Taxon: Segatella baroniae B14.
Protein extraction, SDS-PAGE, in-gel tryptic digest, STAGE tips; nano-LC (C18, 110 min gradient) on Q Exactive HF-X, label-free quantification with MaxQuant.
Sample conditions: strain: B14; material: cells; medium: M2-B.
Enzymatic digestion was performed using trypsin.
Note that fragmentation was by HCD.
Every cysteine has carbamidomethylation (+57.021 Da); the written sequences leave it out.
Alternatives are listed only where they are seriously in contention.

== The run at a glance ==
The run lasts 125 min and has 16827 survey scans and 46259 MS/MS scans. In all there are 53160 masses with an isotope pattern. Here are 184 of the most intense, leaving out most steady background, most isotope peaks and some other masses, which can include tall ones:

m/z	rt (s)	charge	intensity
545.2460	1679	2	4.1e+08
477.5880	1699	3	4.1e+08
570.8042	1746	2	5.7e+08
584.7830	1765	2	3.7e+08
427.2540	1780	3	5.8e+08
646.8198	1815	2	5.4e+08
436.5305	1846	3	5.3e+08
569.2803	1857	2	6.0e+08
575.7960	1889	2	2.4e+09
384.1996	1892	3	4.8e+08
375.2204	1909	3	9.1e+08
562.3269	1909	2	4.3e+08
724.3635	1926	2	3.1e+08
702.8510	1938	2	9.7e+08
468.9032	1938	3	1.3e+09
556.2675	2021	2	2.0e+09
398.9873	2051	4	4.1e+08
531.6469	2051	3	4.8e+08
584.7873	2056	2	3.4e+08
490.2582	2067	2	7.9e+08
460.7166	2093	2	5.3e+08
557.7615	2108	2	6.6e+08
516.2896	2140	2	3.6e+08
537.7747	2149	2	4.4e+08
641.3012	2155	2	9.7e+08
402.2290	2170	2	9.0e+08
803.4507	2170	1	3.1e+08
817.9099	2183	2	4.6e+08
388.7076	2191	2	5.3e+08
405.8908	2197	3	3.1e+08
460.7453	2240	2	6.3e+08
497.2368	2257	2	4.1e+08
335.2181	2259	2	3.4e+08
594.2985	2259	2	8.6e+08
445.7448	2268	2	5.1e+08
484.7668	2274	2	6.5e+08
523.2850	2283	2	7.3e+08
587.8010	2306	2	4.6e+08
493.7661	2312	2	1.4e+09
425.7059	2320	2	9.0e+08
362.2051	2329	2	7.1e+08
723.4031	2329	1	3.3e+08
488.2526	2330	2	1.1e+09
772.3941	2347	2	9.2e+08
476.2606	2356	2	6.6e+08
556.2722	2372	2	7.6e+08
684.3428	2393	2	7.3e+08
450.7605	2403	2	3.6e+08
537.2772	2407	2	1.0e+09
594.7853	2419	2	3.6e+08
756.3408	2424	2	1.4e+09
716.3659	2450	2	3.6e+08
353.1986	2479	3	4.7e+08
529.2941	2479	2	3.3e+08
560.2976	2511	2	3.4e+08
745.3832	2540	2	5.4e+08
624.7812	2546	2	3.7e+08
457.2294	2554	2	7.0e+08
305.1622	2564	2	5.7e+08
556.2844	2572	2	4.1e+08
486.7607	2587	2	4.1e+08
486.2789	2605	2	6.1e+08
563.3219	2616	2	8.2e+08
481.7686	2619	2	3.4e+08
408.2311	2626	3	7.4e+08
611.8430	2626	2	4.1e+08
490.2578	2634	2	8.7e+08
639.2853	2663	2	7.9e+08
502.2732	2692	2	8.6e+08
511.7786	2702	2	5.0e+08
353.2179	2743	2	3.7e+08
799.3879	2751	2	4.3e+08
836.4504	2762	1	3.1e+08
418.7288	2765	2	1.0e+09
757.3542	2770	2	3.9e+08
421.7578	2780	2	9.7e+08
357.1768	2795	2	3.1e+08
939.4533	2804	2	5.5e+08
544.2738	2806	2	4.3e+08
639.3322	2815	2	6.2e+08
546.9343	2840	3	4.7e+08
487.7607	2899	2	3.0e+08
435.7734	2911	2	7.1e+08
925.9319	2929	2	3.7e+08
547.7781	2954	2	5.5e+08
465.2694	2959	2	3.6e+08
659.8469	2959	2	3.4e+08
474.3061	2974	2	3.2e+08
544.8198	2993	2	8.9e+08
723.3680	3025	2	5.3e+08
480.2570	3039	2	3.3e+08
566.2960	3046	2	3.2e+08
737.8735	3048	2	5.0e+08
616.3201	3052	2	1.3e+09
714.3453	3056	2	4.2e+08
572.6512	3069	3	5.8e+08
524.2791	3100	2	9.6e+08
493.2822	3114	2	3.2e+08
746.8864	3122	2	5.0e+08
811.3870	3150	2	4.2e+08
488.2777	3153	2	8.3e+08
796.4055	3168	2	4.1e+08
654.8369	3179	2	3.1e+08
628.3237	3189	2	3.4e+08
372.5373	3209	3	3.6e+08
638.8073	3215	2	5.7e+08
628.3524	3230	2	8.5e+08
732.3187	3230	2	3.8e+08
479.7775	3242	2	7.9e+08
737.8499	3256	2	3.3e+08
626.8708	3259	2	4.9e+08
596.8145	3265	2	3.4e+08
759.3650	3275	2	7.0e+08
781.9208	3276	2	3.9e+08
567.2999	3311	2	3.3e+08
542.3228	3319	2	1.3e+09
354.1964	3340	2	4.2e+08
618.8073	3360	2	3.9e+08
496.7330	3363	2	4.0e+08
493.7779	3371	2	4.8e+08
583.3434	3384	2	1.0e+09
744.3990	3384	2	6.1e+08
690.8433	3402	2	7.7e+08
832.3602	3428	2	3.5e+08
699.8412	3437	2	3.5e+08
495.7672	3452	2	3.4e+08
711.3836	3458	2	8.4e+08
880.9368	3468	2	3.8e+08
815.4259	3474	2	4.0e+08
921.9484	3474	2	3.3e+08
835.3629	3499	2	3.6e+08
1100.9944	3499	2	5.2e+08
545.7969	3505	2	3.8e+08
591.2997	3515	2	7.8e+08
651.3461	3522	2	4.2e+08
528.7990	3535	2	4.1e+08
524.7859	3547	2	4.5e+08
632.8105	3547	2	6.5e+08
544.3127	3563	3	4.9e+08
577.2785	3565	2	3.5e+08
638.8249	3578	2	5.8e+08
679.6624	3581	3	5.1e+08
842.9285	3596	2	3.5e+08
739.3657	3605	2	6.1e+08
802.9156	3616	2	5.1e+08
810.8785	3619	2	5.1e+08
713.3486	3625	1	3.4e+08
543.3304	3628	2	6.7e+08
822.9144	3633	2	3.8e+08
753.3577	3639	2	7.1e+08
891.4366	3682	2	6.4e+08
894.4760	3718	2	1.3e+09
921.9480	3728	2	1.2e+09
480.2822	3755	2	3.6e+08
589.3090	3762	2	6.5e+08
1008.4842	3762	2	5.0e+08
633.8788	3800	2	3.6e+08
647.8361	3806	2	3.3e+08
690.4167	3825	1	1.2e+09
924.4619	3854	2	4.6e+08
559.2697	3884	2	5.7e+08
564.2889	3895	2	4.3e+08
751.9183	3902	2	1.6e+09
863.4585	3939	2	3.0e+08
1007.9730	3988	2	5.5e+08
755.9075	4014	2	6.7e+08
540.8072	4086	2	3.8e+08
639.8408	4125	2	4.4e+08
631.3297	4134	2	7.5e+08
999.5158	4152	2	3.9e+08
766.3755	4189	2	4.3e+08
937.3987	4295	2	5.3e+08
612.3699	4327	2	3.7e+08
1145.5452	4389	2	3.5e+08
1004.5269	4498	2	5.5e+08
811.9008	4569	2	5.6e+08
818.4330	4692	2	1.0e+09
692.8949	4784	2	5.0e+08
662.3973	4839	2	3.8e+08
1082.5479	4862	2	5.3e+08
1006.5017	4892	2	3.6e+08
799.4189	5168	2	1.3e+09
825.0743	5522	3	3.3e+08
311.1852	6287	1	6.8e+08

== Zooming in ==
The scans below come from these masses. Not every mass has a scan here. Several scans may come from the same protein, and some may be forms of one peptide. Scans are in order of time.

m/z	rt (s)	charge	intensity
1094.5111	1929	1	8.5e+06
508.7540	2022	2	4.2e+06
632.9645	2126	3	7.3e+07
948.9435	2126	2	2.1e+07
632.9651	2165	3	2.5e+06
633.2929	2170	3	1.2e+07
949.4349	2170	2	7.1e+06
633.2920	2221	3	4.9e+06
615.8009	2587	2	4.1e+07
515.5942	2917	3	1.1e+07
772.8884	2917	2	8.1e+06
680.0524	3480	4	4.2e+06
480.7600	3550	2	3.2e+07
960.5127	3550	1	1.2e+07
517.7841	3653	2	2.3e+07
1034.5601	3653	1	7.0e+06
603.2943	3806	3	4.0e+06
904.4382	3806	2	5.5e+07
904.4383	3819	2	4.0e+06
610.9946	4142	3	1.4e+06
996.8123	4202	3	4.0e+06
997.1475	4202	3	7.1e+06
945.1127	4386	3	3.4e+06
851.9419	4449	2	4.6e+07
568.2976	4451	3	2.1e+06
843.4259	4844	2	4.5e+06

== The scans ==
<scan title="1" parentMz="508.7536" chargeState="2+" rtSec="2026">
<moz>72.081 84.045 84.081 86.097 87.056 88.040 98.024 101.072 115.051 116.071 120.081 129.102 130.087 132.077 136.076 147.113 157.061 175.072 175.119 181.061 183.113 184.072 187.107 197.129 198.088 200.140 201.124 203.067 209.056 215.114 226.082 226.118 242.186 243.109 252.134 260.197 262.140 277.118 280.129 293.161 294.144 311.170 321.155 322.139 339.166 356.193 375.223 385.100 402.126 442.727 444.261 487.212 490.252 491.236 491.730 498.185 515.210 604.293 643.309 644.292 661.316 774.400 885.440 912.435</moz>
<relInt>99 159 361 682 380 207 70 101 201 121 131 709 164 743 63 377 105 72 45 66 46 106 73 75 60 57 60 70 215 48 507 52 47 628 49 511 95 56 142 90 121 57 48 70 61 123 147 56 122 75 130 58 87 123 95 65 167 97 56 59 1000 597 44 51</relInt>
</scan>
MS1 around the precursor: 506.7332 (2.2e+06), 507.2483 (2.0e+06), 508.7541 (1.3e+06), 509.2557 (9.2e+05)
Assignments: y1 147.11 | y2 260.20 | y3 375.22 | y4 490.25 | y5 604.29 | y6 661.32 | y7 774.40 | b2 243.11 | b3 356.19 | y1-H2O 129.10 | y1-NH3 130.09 | y2-H2O 242.19 | y6-H2O 643.31 | y6-NH3 644.29 | y8-NH3 885.44 | y8-H2O++ 442.73 | b2-NH3 226.08 | b3-NH3 339.17 | a1 87.06 | a2 215.11 | internal GNDD 402.13 | imm Q-NH3 84.05 | imm K-NH3 84.08 | imm L/I 86.10 | imm D 88.04 | imm Q 101.07
Peptide: NQLGNDDLK
Confidence: 99%
Protein: TonB-dependent outer membrane receptor (PBR_2400, D8DUK7, Segatella baroniae)

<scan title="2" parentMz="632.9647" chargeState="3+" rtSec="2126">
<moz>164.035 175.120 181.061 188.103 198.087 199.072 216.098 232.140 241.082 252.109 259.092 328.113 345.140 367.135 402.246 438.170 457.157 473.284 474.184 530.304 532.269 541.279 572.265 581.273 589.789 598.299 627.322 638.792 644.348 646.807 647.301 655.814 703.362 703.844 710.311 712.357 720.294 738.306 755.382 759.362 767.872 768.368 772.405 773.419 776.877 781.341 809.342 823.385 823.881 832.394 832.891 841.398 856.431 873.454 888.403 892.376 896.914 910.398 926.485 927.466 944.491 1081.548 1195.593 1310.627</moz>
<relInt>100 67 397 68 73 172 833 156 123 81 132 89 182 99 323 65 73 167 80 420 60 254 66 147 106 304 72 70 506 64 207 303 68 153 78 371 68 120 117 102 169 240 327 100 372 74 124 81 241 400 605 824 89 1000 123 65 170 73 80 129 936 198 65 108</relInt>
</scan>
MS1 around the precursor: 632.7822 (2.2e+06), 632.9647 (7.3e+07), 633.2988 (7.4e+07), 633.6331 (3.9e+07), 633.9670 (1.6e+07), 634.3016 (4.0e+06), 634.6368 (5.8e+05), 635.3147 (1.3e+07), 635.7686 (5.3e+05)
Assignments: y1 175.12 | y2 232.14 | y4 402.25 | y5 473.28 | y6 530.30 | y7 644.35 | y8 772.41 | y9 873.45 | y10 944.49 | y11 1081.55 | y11++ 541.28 | y12 1195.59 | y12++ 598.30 | y13 1310.63 | y13++ 655.81 | y14++ 712.36 | y15++ 776.88 | y16++ 841.40 | b2 216.10 | b3 345.14 | b4 474.18 | y7-NH3 627.32 | y8-NH3 755.38 | y9-NH3 856.43 | y10-H2O 926.49 | y10-NH3 927.47 | y11-H2O++ 532.27 | y12-NH3++ 589.79 | y13-H2O++ 646.81 | y13-NH3++ 647.30 | y14-NH3++ 703.84 | y15-H2O++ 767.87 | y15-NH3++ 768.37 | y16-H2O++ 832.39 | y16-NH3++ 832.89 | y17-NH3++ 896.91 | b2-H2O 198.09 | b2-NH3 199.07 | b3-NH3 328.11 | b4-NH3 457.16 | a2 188.10 | internal EE-H2O 241.08 | internal NH 252.11 | internal EE 259.09 | internal DNH 367.14 | internal DNHA 438.17
Peptide: SQEEIDNHATQNGAGLGR
Confidence: 99%
Protein: TonB-dependent outer membrane receptor (PBR_2400, D8DUK7, Segatella baroniae)

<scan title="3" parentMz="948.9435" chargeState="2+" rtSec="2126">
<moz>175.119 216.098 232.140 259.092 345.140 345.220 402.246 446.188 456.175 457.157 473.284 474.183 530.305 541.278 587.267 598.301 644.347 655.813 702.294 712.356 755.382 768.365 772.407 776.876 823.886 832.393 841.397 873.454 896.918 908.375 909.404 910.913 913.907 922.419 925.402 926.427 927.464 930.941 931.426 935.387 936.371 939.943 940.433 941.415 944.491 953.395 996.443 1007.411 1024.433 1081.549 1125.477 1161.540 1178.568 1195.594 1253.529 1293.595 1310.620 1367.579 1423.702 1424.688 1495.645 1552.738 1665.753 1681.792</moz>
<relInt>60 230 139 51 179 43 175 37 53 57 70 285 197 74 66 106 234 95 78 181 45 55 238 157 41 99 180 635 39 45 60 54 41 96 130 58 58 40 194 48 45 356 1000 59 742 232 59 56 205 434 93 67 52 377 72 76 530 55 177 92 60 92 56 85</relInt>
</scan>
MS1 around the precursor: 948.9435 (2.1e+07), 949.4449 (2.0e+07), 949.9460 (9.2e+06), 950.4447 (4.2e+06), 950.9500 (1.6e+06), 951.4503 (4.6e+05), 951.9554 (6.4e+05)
Same neutral mass as scan 2, in a different charge state and at about the same time. Shared peaks include scan 2's y11++, y12, y12++, y13, y13++, y14++, y15++ and y16++.
Assignments: y1 175.12 | y2 232.14 | y4 402.25 | y5 473.28 | y6 530.31 | y7 644.35 | y8 772.41 | y9 873.45 | y10 944.49 | y11 1081.55 | y11++ 541.28 | y12 1195.59 | y12++ 598.30 | y13 1310.62 | y13++ 655.81 | y14 1423.70 | y14++ 712.36 | y15 1552.74 | y15++ 776.88 | y16 1681.79 | y16++ 841.40 | b2 216.10 | b3 345.14 | b4 474.18 | b5 587.27 | b6 702.29 | b8 953.40 | b9 1024.43 | b10 1125.48 | b11 1253.53 | b12 1367.58 | b14 1495.65 | b16 1665.75 | y8-NH3 755.38 | y10-NH3 927.46 | y12-NH3 1178.57 | y13-NH3 1293.60 | y15-NH3++ 768.37 | y16-H2O++ 832.39 | y17-NH3++ 896.92 | b4-H2O 456.18 | b4-NH3 457.16 | b8-H2O 935.39 | b8-NH3 936.37 | b9-NH3 1007.41 | a4 446.19 | a8 925.40 | a9 996.44 | precursor-H2O++ 939.94 | precursor-NH3++ 940.43 | internal EE 259.09
Peptide: SQEEIDNHATQNGAGLGR
Confidence: 99%
Protein: TonB-dependent outer membrane receptor (PBR_2400, D8DUK7, Segatella baroniae)

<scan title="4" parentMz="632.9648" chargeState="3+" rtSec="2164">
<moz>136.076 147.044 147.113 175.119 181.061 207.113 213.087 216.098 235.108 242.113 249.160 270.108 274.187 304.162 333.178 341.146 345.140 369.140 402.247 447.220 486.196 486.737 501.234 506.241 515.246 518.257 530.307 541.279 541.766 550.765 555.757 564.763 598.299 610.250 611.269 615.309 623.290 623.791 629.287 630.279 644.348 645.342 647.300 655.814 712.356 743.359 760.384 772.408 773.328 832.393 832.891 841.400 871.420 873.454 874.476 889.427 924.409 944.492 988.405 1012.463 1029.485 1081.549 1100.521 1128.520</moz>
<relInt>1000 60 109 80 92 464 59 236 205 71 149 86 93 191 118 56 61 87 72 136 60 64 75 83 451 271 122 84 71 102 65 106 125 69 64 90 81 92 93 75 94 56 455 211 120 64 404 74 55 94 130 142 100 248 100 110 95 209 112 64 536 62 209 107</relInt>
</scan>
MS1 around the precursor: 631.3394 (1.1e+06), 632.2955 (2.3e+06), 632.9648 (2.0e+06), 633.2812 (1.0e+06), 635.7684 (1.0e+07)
Same neutral mass as scan 3, at another charge. Shared peaks include scan 3's y9, y10, y11, y11++, y12++, y13++, y14++ and y16++.
Assignments: y1 175.12 | y4 402.25 | y6 530.31 | y7 644.35 | y8 772.41 | y9 873.45 | y10 944.49 | y11 1081.55 | y11++ 541.28 | y12++ 598.30 | y13++ 655.81 | y14++ 712.36 | y15+++ 518.26 | y16++ 841.40 | b2 216.10 | b3 345.14 | y13-NH3++ 647.30 | y16-H2O++ 832.39 | y16-NH3++ 832.89
Peptide: SQEEIDNHATQNGAGLGR
Confidence: 99%
Protein: TonB-dependent outer membrane receptor (PBR_2400, D8DUK7, Segatella baroniae)

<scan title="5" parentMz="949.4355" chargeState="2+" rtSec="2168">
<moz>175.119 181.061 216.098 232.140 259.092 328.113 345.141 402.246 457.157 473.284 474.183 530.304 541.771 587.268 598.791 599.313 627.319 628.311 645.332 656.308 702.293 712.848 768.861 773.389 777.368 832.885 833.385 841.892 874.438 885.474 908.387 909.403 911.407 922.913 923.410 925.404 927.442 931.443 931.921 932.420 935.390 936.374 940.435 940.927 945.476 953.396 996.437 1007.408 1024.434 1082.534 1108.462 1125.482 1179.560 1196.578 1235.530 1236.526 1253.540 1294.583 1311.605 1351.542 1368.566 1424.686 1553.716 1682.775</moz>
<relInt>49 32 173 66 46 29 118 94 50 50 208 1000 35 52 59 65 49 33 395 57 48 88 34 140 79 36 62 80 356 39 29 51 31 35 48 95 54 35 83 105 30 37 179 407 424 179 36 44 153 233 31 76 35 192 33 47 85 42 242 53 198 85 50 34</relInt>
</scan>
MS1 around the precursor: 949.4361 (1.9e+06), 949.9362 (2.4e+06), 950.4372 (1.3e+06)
Relative to scan 4, this peptide measures about 0.98 Da heavier. Shared peaks include that scan's b2, b3, y1, y4 and y6. Moved by the same mass: scan 4's y7 to 645.33, y8 to 773.39, y9 to 874.44, y10 to 945.48, y11 to 1082.53.
Assignments: y1 175.12 | y2 232.14 | y4 402.25 | y5 473.28 | y6 530.30 | y7 645.33 | y8 773.39 | y9 874.44 | y10 945.48 | y11 1082.53 | y11++ 541.77 | y12 1196.58 | y12++ 598.79 | y13 1311.61 | y13++ 656.31 | y14 1424.69 | y14++ 712.85 | y15++ 777.37 | y16 1682.78 | y16++ 841.89 | b2 216.10 | b3 345.14 | b4 474.18 | b5 587.27 | b6 702.29 | b8 953.40 | b9 1024.43 | b10 1125.48 | b11 1253.54 | b12 1368.57 | y7-NH3 628.31 | y12-NH3 1179.56 | y13-NH3 1294.58 | y15-NH3++ 768.86 | y16-H2O++ 832.89 | y16-NH3++ 833.39 | b3-NH3 328.11 | b4-NH3 457.16 | b8-H2O 935.39 | b8-NH3 936.37 | b9-NH3 1007.41 | b10-NH3 1108.46 | b11-H2O 1235.53 | b12-NH3 1351.54 | a8 925.40 | a9 996.44 | precursor-H2O++ 940.44 | precursor-NH3++ 940.93 | internal EE 259.09 | b11-H2O iso1 1236.53
Peptide: SQEEIDNHATQN[+0.9840]GAGLGR
Confidence: 99%
Protein: TonB-dependent outer membrane receptor (PBR_2400, D8DUK7, Segatella baroniae)

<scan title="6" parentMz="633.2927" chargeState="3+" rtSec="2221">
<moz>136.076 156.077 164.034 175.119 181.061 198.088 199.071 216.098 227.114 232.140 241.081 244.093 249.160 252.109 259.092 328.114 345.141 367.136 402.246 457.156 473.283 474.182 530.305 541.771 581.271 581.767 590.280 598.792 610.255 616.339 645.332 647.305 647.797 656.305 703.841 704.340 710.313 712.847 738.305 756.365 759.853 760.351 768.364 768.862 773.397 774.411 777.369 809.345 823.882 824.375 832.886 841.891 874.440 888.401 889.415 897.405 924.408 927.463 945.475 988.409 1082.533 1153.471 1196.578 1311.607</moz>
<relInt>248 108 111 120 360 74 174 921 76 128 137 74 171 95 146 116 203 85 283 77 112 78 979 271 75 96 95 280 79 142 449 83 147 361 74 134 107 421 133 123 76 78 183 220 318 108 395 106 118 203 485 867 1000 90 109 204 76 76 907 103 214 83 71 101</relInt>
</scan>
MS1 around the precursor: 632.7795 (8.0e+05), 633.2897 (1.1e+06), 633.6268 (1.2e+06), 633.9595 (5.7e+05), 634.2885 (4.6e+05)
Same neutral mass as scan 5, at another charge. Shared peaks include scan 5's y11++, y12, y12++, y13, y13++, y14++, y15++ and y16++.
Assignments: y1 175.12 | y2 232.14 | y4 402.25 | y5 473.28 | y6 530.31 | y7 645.33 | y8 773.40 | y9 874.44 | y10 945.48 | y11 1082.53 | y11++ 541.77 | y12 1196.58 | y12++ 598.79 | y13 1311.61 | y13++ 656.31 | y14++ 712.85 | y15++ 777.37 | y16++ 841.89 | b2 216.10 | b3 345.14 | b4 474.18 | y8-NH3 756.37 | y10-H2O 927.46 | y12-NH3++ 590.28 | y13-H2O++ 647.31 | y13-NH3++ 647.80 | y14-H2O++ 703.84 | y14-NH3++ 704.34 | y15-H2O++ 768.36 | y15-NH3++ 768.86 | y16-H2O++ 832.89 | y17-NH3++ 897.41 | b2-H2O 198.09 | b2-NH3 199.07 | b3-NH3 328.11 | b4-NH3 457.16 | internal EE-H2O 241.08 | internal QN[+0.9840] 244.09 | internal NH 252.11 | internal EE 259.09 | internal DNH 367.14
Peptide: SQEEIDNHATQN[+0.9840]GAGLGR
Confidence: 99%
Protein: TonB-dependent outer membrane receptor (PBR_2400, D8DUK7, Segatella baroniae)

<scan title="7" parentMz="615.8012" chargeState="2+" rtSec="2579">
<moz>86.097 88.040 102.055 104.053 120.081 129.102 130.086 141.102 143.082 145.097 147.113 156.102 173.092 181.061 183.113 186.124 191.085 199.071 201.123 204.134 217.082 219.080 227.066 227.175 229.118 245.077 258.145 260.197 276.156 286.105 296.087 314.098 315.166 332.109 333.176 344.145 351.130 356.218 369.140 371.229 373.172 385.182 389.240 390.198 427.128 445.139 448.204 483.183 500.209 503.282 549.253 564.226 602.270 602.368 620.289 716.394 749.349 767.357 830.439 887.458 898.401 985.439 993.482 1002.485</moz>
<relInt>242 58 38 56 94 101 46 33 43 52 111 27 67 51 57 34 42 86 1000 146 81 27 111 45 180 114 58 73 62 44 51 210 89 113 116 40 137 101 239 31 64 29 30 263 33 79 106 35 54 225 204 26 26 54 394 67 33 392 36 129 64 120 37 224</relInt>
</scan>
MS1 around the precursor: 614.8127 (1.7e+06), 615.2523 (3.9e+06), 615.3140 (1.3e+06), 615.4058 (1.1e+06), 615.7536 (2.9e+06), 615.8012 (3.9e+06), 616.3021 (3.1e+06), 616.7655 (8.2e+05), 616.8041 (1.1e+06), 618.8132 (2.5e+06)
Assignments: y1 147.11 | y2 276.16 | y3 390.20 | y4 503.28 | y6 716.39 | y7 830.44 | y8 887.46 | y9 1002.49 | b2 229.12 | b3 344.15 | y1-H2O 129.10 | y1-NH3 130.09 | y2-H2O 258.15 | y3-NH3 373.17 | a1 88.04 | a2 201.12 | internal GNNV 385.18 | imm L/I 86.10 | imm E 102.06
Peptide: DLDGNNVINEK
Confidence: 99%
Protein: TonB-dependent outer membrane receptor (PBR_2400, D8DUK7, Segatella baroniae)
Apparently also in the isolation window: EDSMFATDEGK, 2+, precursor 615.25. Ions: y2 204.13 | b2 245.08 | b3 332.11 | y3 333.18 | y4 448.20 | y5 549.25 | y6 620.29 | y7 767.36 | y8 898.40

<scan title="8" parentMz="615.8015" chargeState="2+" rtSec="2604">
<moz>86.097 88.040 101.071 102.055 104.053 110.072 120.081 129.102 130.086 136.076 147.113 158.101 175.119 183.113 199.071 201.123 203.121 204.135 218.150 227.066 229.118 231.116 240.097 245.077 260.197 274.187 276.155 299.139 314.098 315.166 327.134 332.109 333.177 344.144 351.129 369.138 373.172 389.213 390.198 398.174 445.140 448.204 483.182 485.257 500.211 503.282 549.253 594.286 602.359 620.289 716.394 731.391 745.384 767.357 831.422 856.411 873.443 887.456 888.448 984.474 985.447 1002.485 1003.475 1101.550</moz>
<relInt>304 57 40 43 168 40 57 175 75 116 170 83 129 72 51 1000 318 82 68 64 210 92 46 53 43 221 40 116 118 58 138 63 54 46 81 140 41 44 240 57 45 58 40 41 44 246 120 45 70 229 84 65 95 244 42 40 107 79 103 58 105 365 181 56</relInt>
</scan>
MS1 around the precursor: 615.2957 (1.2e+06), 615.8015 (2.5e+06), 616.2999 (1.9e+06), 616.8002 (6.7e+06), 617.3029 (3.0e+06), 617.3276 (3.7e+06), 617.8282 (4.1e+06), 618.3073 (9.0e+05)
Same precursor as scan 7 and at about the same time. The peaks in common include that scan's b3, y1, y2, y3, y4, y6, y8 and y9.
Assignments: y1 147.11 | y2 276.16 | y3 390.20 | y4 503.28 | y6 716.39 | y8 887.46 | y9 1002.49 | b2 229.12 | b3 344.14 | y1-H2O 129.10 | y1-NH3 130.09 | y3-NH3 373.17 | y9-H2O 984.47 | a1 88.04 | a2 201.12 | imm L/I 86.10 | imm E 102.06
Peptide: DLDGNNVINEK
Confidence: 99%
Protein: TonB-dependent outer membrane receptor (PBR_2400, D8DUK7, Segatella baroniae)
Apparently also in the isolation window: EDSMFATDEGK, 2+, precursor 615.25. Ions: y2 204.14 | b2 245.08 | b3 332.11 | y3 333.18 | y4 448.20 | y5 549.25 | y6 620.29 | y7 767.36

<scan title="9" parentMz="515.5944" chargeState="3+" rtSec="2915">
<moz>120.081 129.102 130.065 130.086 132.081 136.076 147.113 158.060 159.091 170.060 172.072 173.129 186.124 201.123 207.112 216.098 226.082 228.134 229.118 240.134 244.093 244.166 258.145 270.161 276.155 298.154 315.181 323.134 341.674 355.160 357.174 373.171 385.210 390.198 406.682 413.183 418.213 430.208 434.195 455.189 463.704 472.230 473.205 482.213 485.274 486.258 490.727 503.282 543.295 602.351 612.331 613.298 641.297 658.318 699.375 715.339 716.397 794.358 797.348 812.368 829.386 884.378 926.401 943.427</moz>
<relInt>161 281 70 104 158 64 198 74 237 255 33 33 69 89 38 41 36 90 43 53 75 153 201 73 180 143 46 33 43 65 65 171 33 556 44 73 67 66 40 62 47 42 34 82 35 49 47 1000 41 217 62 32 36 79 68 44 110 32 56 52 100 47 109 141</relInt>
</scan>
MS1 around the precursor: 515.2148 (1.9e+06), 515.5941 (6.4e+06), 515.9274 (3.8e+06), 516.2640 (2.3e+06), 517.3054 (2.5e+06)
Relative to scan 8, this peptide measures about 314.17 Da heavier. The peaks in common include that scan's y1, y2, y3, y4 and y6. Moved by the same mass: scan 8's b2 to 543.30 (b4 here), b3 to 658.32 (b5 here).
Assignments: y1 147.11 | y2 276.16 | y3 390.20 | y4 503.28 | y5 602.35 | y6 716.40 | b2 315.18 | b3 430.21 | b4 543.30 | b5 658.32 | b6 715.34 | b7 829.39 | b8 943.43 | y1-H2O 129.10 | y1-NH3 130.09 | y2-H2O 258.15 | y3-NH3 373.17 | y4-H2O 485.27 | y4-NH3 486.26 | b2-NH3 298.15 | b3-NH3 413.18 | b5-NH3 641.30 | b7-NH3++ 406.68 | b8-NH3 926.40 | b8-NH3++ 463.70 | internal GN 172.07 | internal DL-CO 201.12 | internal NE-CO 216.10 | internal NE-H2O 226.08 | internal IN 228.13 | internal DL 229.12 | internal NE 244.09 | internal INE 357.17 | imm W 159.09
Peptide: WKDLDGNNVINEK
Confidence: 99%
Protein: TonB-dependent outer membrane receptor (PBR_2400, D8DUK7, Segatella baroniae)

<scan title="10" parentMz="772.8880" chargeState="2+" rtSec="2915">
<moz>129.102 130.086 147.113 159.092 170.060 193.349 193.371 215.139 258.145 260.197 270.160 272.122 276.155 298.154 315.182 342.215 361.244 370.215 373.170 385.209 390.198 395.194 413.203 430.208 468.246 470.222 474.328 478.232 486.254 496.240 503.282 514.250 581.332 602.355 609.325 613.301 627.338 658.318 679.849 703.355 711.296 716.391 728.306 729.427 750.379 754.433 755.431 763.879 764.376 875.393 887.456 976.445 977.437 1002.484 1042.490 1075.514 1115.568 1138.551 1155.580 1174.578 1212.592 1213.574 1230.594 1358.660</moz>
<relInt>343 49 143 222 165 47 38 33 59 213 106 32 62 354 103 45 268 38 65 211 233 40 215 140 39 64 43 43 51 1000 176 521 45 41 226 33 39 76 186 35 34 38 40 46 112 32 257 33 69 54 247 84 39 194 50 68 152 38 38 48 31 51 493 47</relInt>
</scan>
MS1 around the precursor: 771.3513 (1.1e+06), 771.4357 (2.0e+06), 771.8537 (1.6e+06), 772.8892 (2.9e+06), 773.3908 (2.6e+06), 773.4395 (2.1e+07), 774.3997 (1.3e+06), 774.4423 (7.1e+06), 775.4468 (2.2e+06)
The same neutral mass as scan 9, at another charge and at about the same time. Shared peaks include scan 9's b3, b5, y1, y2, y3, y4, y5 and y6.
Assignments: y1 147.11 | y2 276.16 | y3 390.20 | y4 503.28 | y5 602.36 | y6 716.39 | y8 887.46 | y9 1002.48 | y10 1115.57 | y11 1230.59 | y12++ 679.85 | b2 315.18 | b3 430.21 | b5 658.32 | b9 1042.49 | b10 1155.58 | y1-H2O 129.10 | y1-NH3 130.09 | y2-H2O 258.15 | y3-NH3 373.17 | y4-NH3 486.25 | y11-H2O 1212.59 | y11-NH3 1213.57 | b2-NH3 298.15 | b10-NH3 1138.55 | precursor-H2O++ 763.88 | precursor-NH3++ 764.38 | imm W 159.09
Peptide: WKDLDGNNVINEK
Confidence: 99%
Protein: TonB-dependent outer membrane receptor (PBR_2400, D8DUK7, Segatella baroniae)

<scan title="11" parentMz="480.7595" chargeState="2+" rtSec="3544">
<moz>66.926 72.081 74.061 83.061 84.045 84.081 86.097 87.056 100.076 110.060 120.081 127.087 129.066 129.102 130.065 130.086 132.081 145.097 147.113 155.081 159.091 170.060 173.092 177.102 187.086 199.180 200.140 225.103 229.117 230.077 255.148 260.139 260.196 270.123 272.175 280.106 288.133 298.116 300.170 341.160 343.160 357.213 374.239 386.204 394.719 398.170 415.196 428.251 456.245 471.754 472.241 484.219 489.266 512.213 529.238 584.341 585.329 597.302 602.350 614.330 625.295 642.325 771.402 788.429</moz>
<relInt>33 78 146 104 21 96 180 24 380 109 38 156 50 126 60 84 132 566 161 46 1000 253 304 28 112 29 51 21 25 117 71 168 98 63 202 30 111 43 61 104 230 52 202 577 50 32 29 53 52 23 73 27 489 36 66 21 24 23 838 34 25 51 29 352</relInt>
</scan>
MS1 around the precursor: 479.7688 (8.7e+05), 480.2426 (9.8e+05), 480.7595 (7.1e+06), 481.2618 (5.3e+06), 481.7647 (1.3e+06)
Assignments: y1 147.11 | y2 260.20 | y3 374.24 | y4 489.27 | y5 602.35 | y6 788.43 | y6++ 394.72 | b2 173.09 | y1-H2O 129.10 | y1-NH3 130.09 | y3-NH3 357.21 | y5-H2O 584.34 | y5-NH3 585.33 | y6-NH3 771.40 | y6-NH3++ 386.20 | b2-H2O 155.08 | b3-H2O 341.16 | a2 145.10 | precursor-H2O++ 471.75 | internal ID 229.12 | internal DN 230.08 | internal TW-CO 260.14 | internal TW-H2O 270.12 | internal WI-CO 272.18 | internal TW 288.13 | internal WI 300.17 | internal IDN 343.16 | internal WID 415.20 | internal IDNL 456.25 | internal WIDN 529.24 | imm T 74.06 | imm K-NH3 84.08 | imm L/I 86.10 | imm N 87.06 | imm W 159.09
Peptide: ATWIDNLK
Confidence: 99%
Protein: TonB-dependent outer membrane receptor (PBR_2400, D8DUK7, Segatella baroniae)

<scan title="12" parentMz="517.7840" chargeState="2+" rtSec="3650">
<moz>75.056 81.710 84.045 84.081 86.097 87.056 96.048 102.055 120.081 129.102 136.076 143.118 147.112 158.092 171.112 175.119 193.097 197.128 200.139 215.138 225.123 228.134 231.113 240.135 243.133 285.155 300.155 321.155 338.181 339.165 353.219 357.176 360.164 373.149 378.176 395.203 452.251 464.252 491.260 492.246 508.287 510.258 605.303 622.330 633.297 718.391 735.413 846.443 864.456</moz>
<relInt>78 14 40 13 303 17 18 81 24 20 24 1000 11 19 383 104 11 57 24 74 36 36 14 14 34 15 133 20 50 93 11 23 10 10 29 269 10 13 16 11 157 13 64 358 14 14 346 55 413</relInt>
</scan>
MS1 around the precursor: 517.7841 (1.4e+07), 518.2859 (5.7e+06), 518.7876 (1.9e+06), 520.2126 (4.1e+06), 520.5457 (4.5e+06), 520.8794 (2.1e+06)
Assignments: y1 175.12 | y2 338.18 | y3 395.20 | y4 508.29 | y5 622.33 | y6 735.41 | y7 864.46 | b2 171.11 | b3 300.16 | y1-NH3 158.09 | y2-NH3 321.16 | y3-NH3 378.18 | y4-NH3 491.26 | y5-NH3 605.30 | y6-NH3 718.39 | y7-H2O 846.44 | b5-NH3 510.26 | a2 143.12 | internal LN-CO 200.14 | internal IE-CO 215.14 | internal IE-H2O 225.12 | internal LN 228.13 | internal IE 243.13 | internal NLG 285.16 | internal ELN-H2O 339.17 | internal ELN 357.18 | imm E-H2O 84.05 | imm L/I 86.10 | imm N 87.06 | imm E 102.06 | imm Y 136.08
Peptide: GIELNLGYR
Confidence: 99%
Protein: TonB-dependent outer membrane receptor (PBR_2400, D8DUK7, Segatella baroniae)

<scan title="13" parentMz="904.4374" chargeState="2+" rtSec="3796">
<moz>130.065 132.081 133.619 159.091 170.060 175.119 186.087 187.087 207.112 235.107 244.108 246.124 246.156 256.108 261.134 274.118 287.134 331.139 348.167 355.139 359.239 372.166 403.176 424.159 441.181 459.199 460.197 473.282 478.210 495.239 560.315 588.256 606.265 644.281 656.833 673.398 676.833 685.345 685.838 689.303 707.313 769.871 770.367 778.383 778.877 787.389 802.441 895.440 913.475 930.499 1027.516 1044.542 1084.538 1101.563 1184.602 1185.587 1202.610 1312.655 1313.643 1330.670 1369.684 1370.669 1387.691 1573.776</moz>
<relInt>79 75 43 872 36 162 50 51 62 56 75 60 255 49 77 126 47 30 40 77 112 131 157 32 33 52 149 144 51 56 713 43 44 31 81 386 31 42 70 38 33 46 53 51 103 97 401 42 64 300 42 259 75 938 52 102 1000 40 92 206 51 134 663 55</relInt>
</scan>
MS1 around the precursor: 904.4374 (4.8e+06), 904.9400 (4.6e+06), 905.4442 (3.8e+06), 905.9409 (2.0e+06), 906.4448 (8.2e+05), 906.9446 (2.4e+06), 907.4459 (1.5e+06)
Assignments: y1 175.12 | y2 246.16 | y3 359.24 | y4 473.28 | y5 560.32 | y6 673.40 | y7 802.44 | y8 930.50 | y9 1044.54 | y10 1101.56 | y11 1202.61 | y12 1330.67 | y13 1387.69 | y14 1573.78 | y14++ 787.39 | b2 235.11 | b4 478.21 | b5 606.27 | b6 707.31 | y8-NH3 913.48 | y9-NH3 1027.52 | y10-NH3 1084.54 | y11-H2O 1184.60 | y11-NH3 1185.59 | y12-H2O 1312.66 | y12-NH3 1313.64 | y12-H2O++ 656.83 | y13-H2O 1369.68 | y13-NH3 1370.67 | y13-H2O++ 685.35 | y13-NH3++ 685.84 | y14-H2O++ 778.38 | y14-NH3++ 778.88 | b3-H2O 403.18 | b4-H2O 460.20 | b5-H2O 588.26 | b6-H2O 689.30 | a2 207.11 | precursor-H2O++ 895.44 | internal GQ 186.09 | internal WG 244.11 | internal SW-CO 246.12 | internal SW-H2O 256.11 | internal SW 274.12 | internal GQT 287.13 | internal SWG 331.14 | internal WGQ 372.17 | internal SWGQ 459.20 | imm W 159.09
Peptide: FSWGQTGNQEISNIAR
Confidence: 99%
Protein: TonB-dependent outer membrane receptor (PBR_2400, D8DUK7, Segatella baroniae)

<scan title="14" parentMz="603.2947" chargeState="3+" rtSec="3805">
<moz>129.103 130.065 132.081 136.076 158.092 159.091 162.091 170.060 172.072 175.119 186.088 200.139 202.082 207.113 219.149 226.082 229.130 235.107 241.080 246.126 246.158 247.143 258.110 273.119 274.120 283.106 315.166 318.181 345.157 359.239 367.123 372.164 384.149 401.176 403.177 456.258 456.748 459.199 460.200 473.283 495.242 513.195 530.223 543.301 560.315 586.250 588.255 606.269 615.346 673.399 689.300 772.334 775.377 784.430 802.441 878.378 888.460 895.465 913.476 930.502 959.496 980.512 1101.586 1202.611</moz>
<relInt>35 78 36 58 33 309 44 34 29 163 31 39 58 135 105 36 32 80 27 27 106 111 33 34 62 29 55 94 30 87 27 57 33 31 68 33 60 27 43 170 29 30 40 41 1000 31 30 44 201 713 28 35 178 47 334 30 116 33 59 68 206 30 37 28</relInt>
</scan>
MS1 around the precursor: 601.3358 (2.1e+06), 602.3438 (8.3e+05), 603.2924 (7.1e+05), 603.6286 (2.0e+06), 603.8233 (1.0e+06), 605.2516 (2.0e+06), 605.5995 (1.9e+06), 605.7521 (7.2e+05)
The same neutral mass as scan 13, in a different charge state and at about the same time. Recurring here: that scan's y2, y3, y4, y5, y6, y7, y8 and y11.
Assignments: y1 175.12 | y2 246.16 | y3 359.24 | y4 473.28 | y5 560.32 | y6 673.40 | y7 802.44 | y8 930.50 | y11 1202.61 | b2 235.11 | b5 606.27 | b8 878.38 | y1-NH3 158.09 | y2-NH3 229.13 | y4-NH3 456.26 | y7-H2O 784.43 | y8-NH3 913.48 | y8-H2O++ 456.75 | b3-H2O 403.18 | b4-H2O 460.20 | b5-H2O 588.26 | b6-H2O 689.30 | a2 207.11 | internal GN 172.07 | internal GQ 186.09 | internal SN 202.08 | internal SW-CO 246.13 | internal QE 258.11 | internal TGN 273.12 | internal SW 274.12 | internal ISN 315.17 | internal WGQ 372.16 | internal QTGN 401.18 | internal SWGQ 459.20 | imm W 159.09
Peptide: FSWGQTGNQEISNIAR
Confidence: 99%
Protein: TonB-dependent outer membrane receptor (PBR_2400, D8DUK7, Segatella baroniae)

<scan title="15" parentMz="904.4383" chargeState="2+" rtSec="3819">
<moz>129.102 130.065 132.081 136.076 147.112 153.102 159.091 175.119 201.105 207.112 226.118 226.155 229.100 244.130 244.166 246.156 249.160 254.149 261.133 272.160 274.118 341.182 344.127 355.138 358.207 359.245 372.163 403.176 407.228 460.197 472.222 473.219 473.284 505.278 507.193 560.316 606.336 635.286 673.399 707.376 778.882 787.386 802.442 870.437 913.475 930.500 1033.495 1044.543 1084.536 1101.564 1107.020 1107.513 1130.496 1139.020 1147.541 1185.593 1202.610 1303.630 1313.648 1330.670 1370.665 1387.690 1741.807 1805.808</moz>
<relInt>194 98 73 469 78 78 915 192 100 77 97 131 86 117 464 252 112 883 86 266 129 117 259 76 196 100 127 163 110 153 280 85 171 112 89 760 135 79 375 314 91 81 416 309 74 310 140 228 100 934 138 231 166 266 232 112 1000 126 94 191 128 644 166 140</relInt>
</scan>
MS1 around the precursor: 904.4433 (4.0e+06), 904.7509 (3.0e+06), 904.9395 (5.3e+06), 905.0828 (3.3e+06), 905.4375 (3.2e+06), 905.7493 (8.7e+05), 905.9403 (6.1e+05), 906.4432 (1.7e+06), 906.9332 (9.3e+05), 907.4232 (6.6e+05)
The same neutral mass as scan 14, at another charge and at about the same time. Recurring here: scan 14's y1, y2, y4, y5, y6, y7, y8 and y11.
Assignments: y1 175.12 | y2 246.16 | y4 473.28 | y5 560.32 | y6 673.40 | y7 802.44 | y8 930.50 | y9 1044.54 | y10 1101.56 | y11 1202.61 | y12 1330.67 | y13 1387.69 | y14++ 787.39 | y8-NH3 913.48 | y10-NH3 1084.54 | y11-NH3 1185.59 | y12-NH3 1313.65 | y13-NH3 1370.67 | y14-NH3++ 778.88 | b3-H2O 403.18 | b4-H2O 460.20 | a2 207.11 | internal SW 274.12 | internal WGQ 372.16 | imm W 159.09
Peptide: FSWGQTGNQEISNIAR
Confidence: 99%
Protein: TonB-dependent outer membrane receptor (PBR_2400, D8DUK7, Segatella baroniae)

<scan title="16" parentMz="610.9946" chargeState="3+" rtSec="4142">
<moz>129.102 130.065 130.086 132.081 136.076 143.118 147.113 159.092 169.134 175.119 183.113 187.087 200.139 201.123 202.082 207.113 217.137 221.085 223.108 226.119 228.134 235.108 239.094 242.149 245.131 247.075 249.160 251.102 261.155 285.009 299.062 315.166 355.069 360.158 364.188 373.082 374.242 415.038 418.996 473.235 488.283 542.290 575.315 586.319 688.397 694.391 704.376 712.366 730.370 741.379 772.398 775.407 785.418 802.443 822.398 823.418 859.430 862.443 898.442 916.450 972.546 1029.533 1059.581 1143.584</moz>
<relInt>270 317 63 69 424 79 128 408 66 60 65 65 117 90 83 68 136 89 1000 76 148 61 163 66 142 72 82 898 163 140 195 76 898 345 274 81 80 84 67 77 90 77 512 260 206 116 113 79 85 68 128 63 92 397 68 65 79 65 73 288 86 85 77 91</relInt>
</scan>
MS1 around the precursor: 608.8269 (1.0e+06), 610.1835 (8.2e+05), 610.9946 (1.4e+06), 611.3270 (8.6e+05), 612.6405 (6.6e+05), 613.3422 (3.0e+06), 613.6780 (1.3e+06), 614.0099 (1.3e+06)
Assignments: y1 147.11 | y2 261.16 | y3 374.24 | y4 488.28 | y5 575.32 | y6 688.40 | y7 802.44 | y9 972.55 | y10 1059.58 | b4 473.24 | b5 586.32 | b6 772.40 | b7 859.43 | b8 916.45 | b9 1029.53 | b10 1143.58 | y1-H2O 129.10 | y1-NH3 130.09 | y7-NH3 785.42 | b8-H2O 898.44 | internal NIS 315.17 | imm W 159.09
Peptide: KQTDLWSGLNISNLNK
Confidence: 99%
Protein: TonB-dependent outer membrane receptor (PBR_2400, D8DUK7, Segatella baroniae)

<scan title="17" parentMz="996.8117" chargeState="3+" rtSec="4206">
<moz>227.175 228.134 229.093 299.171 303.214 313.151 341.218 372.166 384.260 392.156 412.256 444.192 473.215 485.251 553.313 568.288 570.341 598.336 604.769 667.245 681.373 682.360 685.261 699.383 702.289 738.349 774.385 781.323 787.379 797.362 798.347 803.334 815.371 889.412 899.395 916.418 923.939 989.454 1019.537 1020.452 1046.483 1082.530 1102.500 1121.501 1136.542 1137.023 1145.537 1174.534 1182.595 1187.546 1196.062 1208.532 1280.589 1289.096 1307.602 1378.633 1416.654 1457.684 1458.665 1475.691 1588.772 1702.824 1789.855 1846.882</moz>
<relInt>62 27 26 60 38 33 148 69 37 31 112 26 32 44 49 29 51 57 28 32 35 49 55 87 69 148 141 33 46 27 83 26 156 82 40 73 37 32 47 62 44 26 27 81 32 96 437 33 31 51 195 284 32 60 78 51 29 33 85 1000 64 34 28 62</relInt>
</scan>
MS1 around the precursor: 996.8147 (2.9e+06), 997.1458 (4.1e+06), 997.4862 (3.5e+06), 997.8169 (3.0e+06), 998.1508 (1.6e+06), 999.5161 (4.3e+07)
Assignments: y2 303.21 | y6 774.39 | y7 889.41 | y8 1020.45 | y9 1121.50 | y10 1208.53 | y10++ 604.77 | y11 1307.60 | y12 1378.63 | y13 1475.69 | y13++ 738.35 | y14 1588.77 | y15 1702.82 | y16 1789.86 | y17 1846.88 | y17++ 923.94 | y18++ 989.45 | y19++ 1046.48 | y21++ 1145.54 | y22++ 1196.06 | y23++ 1289.10 | b2 227.18 | b3 341.22 | b4 412.26 | b5 598.34 | b6 699.38 | y13-H2O 1457.68 | y13-NH3 1458.67 | y21-NH3++ 1137.02 | y22-NH3++ 1187.55 | y23-NH3++ 1280.59 | b6-H2O 681.37 | b6-NH3 682.36 | a4 384.26 | a5 570.34 | internal LN 228.13 | internal NN 229.09 | internal LNA 299.17 | internal PTN 313.15 | internal NAW 372.17 | internal PTNM 444.19 | internal NAWT 473.22 | internal LNAW 485.25
Peptide: LLNAWTPTNMGSNIPAVSTMDNNNEKR
Confidence: 99%
Protein: TonB-dependent outer membrane receptor (PBR_2400, D8DUK7, Segatella baroniae)

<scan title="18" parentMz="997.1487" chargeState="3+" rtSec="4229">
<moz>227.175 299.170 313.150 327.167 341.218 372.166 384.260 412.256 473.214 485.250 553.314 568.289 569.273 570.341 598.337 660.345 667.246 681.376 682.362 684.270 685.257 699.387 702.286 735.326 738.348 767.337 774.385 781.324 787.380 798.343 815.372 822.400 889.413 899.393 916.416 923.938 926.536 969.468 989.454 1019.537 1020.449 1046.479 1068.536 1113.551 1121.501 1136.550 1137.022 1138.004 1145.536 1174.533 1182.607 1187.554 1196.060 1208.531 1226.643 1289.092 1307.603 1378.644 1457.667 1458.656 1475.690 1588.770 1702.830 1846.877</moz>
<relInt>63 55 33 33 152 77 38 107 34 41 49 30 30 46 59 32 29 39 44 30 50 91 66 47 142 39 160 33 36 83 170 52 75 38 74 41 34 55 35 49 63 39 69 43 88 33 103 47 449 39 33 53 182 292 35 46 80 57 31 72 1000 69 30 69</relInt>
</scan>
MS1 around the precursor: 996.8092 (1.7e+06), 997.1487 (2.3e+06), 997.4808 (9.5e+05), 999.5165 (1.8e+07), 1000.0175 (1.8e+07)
Assignments: y5 660.35 | y6 774.39 | y7 889.41 | y8 1020.45 | y9 1121.50 | y10 1208.53 | y11 1307.60 | y12 1378.64 | y13 1475.69 | y13++ 738.35 | y14 1588.77 | y15 1702.83 | y17 1846.88 | y17++ 923.94 | y18++ 989.45 | y19++ 1046.48 | y21++ 1145.54 | y22++ 1196.06 | y23++ 1289.09 | b2 227.18 | b3 341.22 | b4 412.26 | b5 598.34 | b6 699.39 | y13-H2O 1457.67 | y13-NH3 1458.66 | y21-NH3++ 1137.02 | y22-NH3++ 1187.55 | b6-H2O 681.38 | b6-NH3 682.36 | a4 384.26 | a5 570.34 | internal LNA 299.17 | internal PTN 313.15 | internal NAW 372.17 | internal NAWT 473.21 | internal LNAW 485.25
Peptide: LLNAWTPTNMGSNIPAVSTMDNNNEKR picked at isotope +1
Confidence: 99%
Protein: TonB-dependent outer membrane receptor (PBR_2400, D8DUK7, Segatella baroniae)

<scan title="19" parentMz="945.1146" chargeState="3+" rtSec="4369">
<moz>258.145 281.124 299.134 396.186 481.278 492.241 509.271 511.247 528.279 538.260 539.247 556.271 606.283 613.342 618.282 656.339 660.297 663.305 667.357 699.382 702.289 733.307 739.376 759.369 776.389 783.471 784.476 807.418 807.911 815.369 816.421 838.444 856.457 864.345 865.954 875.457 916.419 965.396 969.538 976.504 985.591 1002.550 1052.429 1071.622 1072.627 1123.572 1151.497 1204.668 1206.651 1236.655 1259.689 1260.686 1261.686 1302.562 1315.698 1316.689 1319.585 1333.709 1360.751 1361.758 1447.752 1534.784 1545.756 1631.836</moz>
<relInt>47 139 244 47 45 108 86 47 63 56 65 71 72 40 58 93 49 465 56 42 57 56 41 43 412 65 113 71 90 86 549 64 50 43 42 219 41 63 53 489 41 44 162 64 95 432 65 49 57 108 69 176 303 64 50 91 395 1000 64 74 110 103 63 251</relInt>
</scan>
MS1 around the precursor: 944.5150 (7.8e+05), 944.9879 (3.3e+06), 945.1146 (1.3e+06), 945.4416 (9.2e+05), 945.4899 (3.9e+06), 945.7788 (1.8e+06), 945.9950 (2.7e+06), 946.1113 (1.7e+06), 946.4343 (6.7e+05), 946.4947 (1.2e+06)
Assignments: y5 618.28 | y6 733.31 | y7 864.35 | y8 965.40 | y9 1052.43 | y10 1151.50 | y12 1319.59 | y12++ 660.30 | b6 699.38 | y2-H2O 258.15 | y12-NH3 1302.56
Peptide: LLNAWTPTNMGSNIPAVSTMDNNNEK picked at isotope +1
Confidence: 85%
Protein: TonB-dependent outer membrane receptor (PBR_2400, D8DUK7, Segatella baroniae)

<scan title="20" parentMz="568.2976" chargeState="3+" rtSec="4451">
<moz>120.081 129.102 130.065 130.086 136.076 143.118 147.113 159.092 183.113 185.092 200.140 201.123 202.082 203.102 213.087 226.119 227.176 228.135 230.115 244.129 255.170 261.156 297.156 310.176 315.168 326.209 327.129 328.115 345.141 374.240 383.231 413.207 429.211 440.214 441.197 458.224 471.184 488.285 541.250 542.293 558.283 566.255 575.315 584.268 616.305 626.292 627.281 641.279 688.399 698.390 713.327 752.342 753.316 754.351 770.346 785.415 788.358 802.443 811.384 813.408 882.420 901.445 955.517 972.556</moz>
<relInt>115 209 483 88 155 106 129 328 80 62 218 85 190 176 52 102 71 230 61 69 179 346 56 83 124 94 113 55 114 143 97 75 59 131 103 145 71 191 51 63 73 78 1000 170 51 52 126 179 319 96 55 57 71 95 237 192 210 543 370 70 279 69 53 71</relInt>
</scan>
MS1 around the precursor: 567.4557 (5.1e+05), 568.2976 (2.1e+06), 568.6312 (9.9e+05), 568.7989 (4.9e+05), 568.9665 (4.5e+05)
Compared with scan 16, this peptide measures about 128.09 Da lighter. Recurring here: scan 16's y1, y2, y3, y4, y5, y6, y7 and y9. Moved by the same mass: that scan's b4 to 345.14 (b3 here), b5 to 458.22 (b4 here), b8 to 788.36 (b7 here), b9 to 901.45 (b8 here).
Assignments: y1 147.11 | y2 261.16 | y3 374.24 | y4 488.29 | y5 575.32 | y6 688.40 | y7 802.44 | y9 972.56 | b2 230.12 | b3 345.14 | b4 458.22 | b7 788.36 | b8 901.45 | y1-H2O 129.10 | y1-NH3 130.09 | y2-NH3 244.13 | y7-NH3 785.42 | y9-NH3 955.52 | b2-NH3 213.09 | b3-H2O 327.13 | b3-NH3 328.12 | b4-H2O 440.21 | b4-NH3 441.20 | b5-H2O 626.29 | b5-NH3 627.28 | b6-H2O 713.33 | b7-H2O 770.35 | internal IS-H2O 183.11 | internal LN-CO 200.14 | internal IS 201.12 | internal SN 202.08 | internal LN 228.14 | internal NIS-H2O 297.16 | internal NIS 315.17 | internal NISN 429.21 | imm W 159.09
Peptide: QTDLWSGLNISNLNK
Confidence: 99%
Protein: TonB-dependent outer membrane receptor (PBR_2400, D8DUK7, Segatella baroniae)

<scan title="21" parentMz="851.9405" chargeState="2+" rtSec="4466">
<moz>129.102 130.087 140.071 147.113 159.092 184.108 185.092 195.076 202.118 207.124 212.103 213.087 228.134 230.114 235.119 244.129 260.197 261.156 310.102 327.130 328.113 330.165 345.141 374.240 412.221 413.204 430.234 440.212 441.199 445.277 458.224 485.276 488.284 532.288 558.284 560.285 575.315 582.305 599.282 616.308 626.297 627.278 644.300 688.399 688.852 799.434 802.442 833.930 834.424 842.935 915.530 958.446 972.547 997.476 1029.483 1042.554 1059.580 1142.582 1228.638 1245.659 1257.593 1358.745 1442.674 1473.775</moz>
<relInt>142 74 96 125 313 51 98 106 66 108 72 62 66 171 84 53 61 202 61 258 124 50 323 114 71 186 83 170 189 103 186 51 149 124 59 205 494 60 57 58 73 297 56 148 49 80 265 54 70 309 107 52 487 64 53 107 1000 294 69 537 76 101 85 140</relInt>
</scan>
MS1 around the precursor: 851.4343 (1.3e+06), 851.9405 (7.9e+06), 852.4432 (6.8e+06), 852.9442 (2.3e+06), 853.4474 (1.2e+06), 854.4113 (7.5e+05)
Same neutral mass as scan 20, in a different charge state and at about the same time. Recurring here: that scan's y1, y2, y3, y4, y5, y6, y7 and y9.
Assignments: y1 147.11 | y2 261.16 | y3 374.24 | y4 488.28 | y5 575.32 | y6 688.40 | y7 802.44 | y8 915.53 | y9 972.55 | y10 1059.58 | y11 1245.66 | y12 1358.75 | y13 1473.78 | b2 230.11 | b3 345.14 | b4 458.22 | b5 644.30 | y1-H2O 129.10 | y1-NH3 130.09 | y2-NH3 244.13 | y5-NH3 558.28 | y10-NH3 1042.55 | y11-NH3 1228.64 | b2-H2O 212.10 | b2-NH3 213.09 | b3-H2O 327.13 | b3-NH3 328.11 | b4-H2O 440.21 | b4-NH3 441.20 | b5-H2O 626.30 | b5-NH3 627.28 | b9-H2O 997.48 | a2 202.12 | a5 616.31 | precursor-H2O++ 842.94 | internal LN 228.13 | internal TDL 330.17 | imm W 159.09
Peptide: QTDLWSGLNISNLNK
Confidence: 99%
Protein: TonB-dependent outer membrane receptor (PBR_2400, D8DUK7, Segatella baroniae)

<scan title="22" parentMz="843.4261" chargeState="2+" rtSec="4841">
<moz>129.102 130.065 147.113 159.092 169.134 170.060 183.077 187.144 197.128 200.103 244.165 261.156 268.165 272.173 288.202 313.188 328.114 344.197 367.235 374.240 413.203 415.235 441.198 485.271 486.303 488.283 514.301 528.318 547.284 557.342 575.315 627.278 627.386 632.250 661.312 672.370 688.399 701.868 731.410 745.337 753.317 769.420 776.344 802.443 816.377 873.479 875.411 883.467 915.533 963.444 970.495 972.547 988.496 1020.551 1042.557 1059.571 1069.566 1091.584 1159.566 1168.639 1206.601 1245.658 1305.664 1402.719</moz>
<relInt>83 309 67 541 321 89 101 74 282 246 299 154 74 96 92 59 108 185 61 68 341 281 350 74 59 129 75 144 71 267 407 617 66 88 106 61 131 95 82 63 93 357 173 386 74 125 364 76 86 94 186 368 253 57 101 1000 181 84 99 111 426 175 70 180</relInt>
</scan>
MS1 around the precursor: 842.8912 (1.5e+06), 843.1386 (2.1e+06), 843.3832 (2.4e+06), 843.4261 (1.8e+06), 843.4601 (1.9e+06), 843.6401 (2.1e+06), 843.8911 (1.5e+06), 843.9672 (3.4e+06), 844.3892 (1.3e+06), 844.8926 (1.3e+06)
Compared with scan 21, the neutral mass is about 17.03 Da lighter. Recurring here: scan 21's y4, y5, y6, y7, y8, y9, y10 and y11. Shifted by that mass: scan 21's b3 to 328.11, b4 to 441.20, b5 to 627.28.
Assignments: y1 147.11 | y2 261.16 | y3 374.24 | y4 488.28 | y5 575.32 | y6 688.40 | y7 802.44 | y8 915.53 | y9 972.55 | y10 1059.57 | y11 1245.66 | b3 328.11 | b4 441.20 | b5 627.28 | y1-H2O 129.10 | y10-NH3 1042.56 | b7-H2O 753.32 | a4 413.20 | imm W 159.09
Peptide: [-17.0265]-QTDLWSGLNISNLNK
Confidence: 99%
Protein: TonB-dependent outer membrane receptor (PBR_2400, D8DUK7, Segatella baroniae)

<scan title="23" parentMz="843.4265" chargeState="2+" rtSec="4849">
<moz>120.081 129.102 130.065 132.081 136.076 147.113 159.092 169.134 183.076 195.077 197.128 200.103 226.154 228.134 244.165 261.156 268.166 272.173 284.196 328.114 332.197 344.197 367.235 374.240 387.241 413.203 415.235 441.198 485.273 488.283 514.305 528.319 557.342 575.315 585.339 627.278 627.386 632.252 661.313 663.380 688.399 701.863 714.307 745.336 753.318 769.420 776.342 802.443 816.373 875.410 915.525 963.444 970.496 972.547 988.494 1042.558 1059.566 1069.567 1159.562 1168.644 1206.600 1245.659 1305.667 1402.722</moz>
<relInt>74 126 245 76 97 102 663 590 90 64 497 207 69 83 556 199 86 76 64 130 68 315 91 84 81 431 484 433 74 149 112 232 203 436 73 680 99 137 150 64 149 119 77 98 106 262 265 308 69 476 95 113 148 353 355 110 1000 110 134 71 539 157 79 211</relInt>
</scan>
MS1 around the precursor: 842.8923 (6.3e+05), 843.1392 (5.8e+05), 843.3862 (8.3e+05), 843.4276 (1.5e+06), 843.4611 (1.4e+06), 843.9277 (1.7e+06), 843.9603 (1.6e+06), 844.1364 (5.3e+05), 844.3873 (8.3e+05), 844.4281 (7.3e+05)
The same precursor as scan 22 and at about the same time. Shared peaks include that scan's y3, y4, y5, y6, y7, y8, y9 and y11.
Assignments: y1 147.11 | y2 261.16 | y3 374.24 | y4 488.28 | y5 575.32 | y6 688.40 | y7 802.44 | y8 915.53 | y9 972.55 | y11 1245.66 | b3 328.11 | b4 441.20 | b5 627.28 | b6 714.31 | y1-H2O 129.10 | y10-NH3 1042.56 | b2-H2O 195.08 | b7-H2O 753.32 | a4 413.20 | imm W 159.09
Peptide: [-17.0265]-QTDLWSGLNISNLNK
Confidence: 99%
Protein: TonB-dependent outer membrane receptor (PBR_2400, D8DUK7, Segatella baroniae)

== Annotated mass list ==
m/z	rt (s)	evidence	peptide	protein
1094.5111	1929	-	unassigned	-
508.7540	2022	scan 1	NQLGNDDLK	TonB-dependent outer membrane receptor (D8DUK7)
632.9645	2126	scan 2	SQEEIDNHATQNGAGLGR	TonB-dependent outer membrane receptor (D8DUK7)
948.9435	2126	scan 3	SQEEIDNHATQNGAGLGR	TonB-dependent outer membrane receptor (D8DUK7)
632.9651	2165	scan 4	SQEEIDNHATQNGAGLGR	TonB-dependent outer membrane receptor (D8DUK7)
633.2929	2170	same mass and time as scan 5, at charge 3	SQEEIDNHATQN[+0.9840]GAGLGR	TonB-dependent outer membrane receptor (D8DUK7)
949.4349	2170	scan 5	SQEEIDNHATQN[+0.9840]GAGLGR	TonB-dependent outer membrane receptor (D8DUK7)
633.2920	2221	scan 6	SQEEIDNHATQN[+0.9840]GAGLGR	TonB-dependent outer membrane receptor (D8DUK7)
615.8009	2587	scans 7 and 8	DLDGNNVINEK	TonB-dependent outer membrane receptor (D8DUK7)
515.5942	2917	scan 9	WKDLDGNNVINEK	TonB-dependent outer membrane receptor (D8DUK7)
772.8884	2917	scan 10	WKDLDGNNVINEK	TonB-dependent outer membrane receptor (D8DUK7)
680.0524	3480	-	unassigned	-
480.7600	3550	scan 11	ATWIDNLK	TonB-dependent outer membrane receptor (D8DUK7)
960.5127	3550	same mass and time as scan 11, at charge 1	ATWIDNLK	TonB-dependent outer membrane receptor (D8DUK7)
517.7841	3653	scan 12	GIELNLGYR	TonB-dependent outer membrane receptor (D8DUK7)
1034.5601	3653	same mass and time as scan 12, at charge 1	GIELNLGYR	TonB-dependent outer membrane receptor (D8DUK7)
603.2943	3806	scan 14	FSWGQTGNQEISNIAR	TonB-dependent outer membrane receptor (D8DUK7)
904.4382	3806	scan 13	FSWGQTGNQEISNIAR	TonB-dependent outer membrane receptor (D8DUK7)
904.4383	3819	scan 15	FSWGQTGNQEISNIAR	TonB-dependent outer membrane receptor (D8DUK7)
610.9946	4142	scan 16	KQTDLWSGLNISNLNK	TonB-dependent outer membrane receptor (D8DUK7)
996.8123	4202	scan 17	LLNAWTPTNMGSNIPAVSTMDNNNEKR	TonB-dependent outer membrane receptor (D8DUK7)
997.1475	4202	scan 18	LLNAWTPTNMGSNIPAVSTMDNNNEKR picked at isotope +1	TonB-dependent outer membrane receptor (D8DUK7)
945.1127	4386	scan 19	LLNAWTPTNMGSNIPAVSTMDNNNEK picked at isotope +1	TonB-dependent outer membrane receptor (D8DUK7)
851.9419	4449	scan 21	QTDLWSGLNISNLNK	TonB-dependent outer membrane receptor (D8DUK7)
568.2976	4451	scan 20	QTDLWSGLNISNLNK	TonB-dependent outer membrane receptor (D8DUK7)
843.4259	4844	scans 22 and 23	[-17.0265]-QTDLWSGLNISNLNK	TonB-dependent outer membrane receptor (D8DUK7)

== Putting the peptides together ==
- Scans 1, 2, 3, 4, 5, 6, 7, 8, 9, 10, 11, 12, 13, 14, 15, 16, 17, 18, 19, 20, 21, 22 and 23: 11 peptides of TonB-dependent outer membrane receptor (PBR_2400, D8DUK7, Segatella baroniae). These scans cover residues 619-626, 629-644, 684-692, 753-761, 822-839, 842-854, 899-914 and 918-944 of its 1023 residues.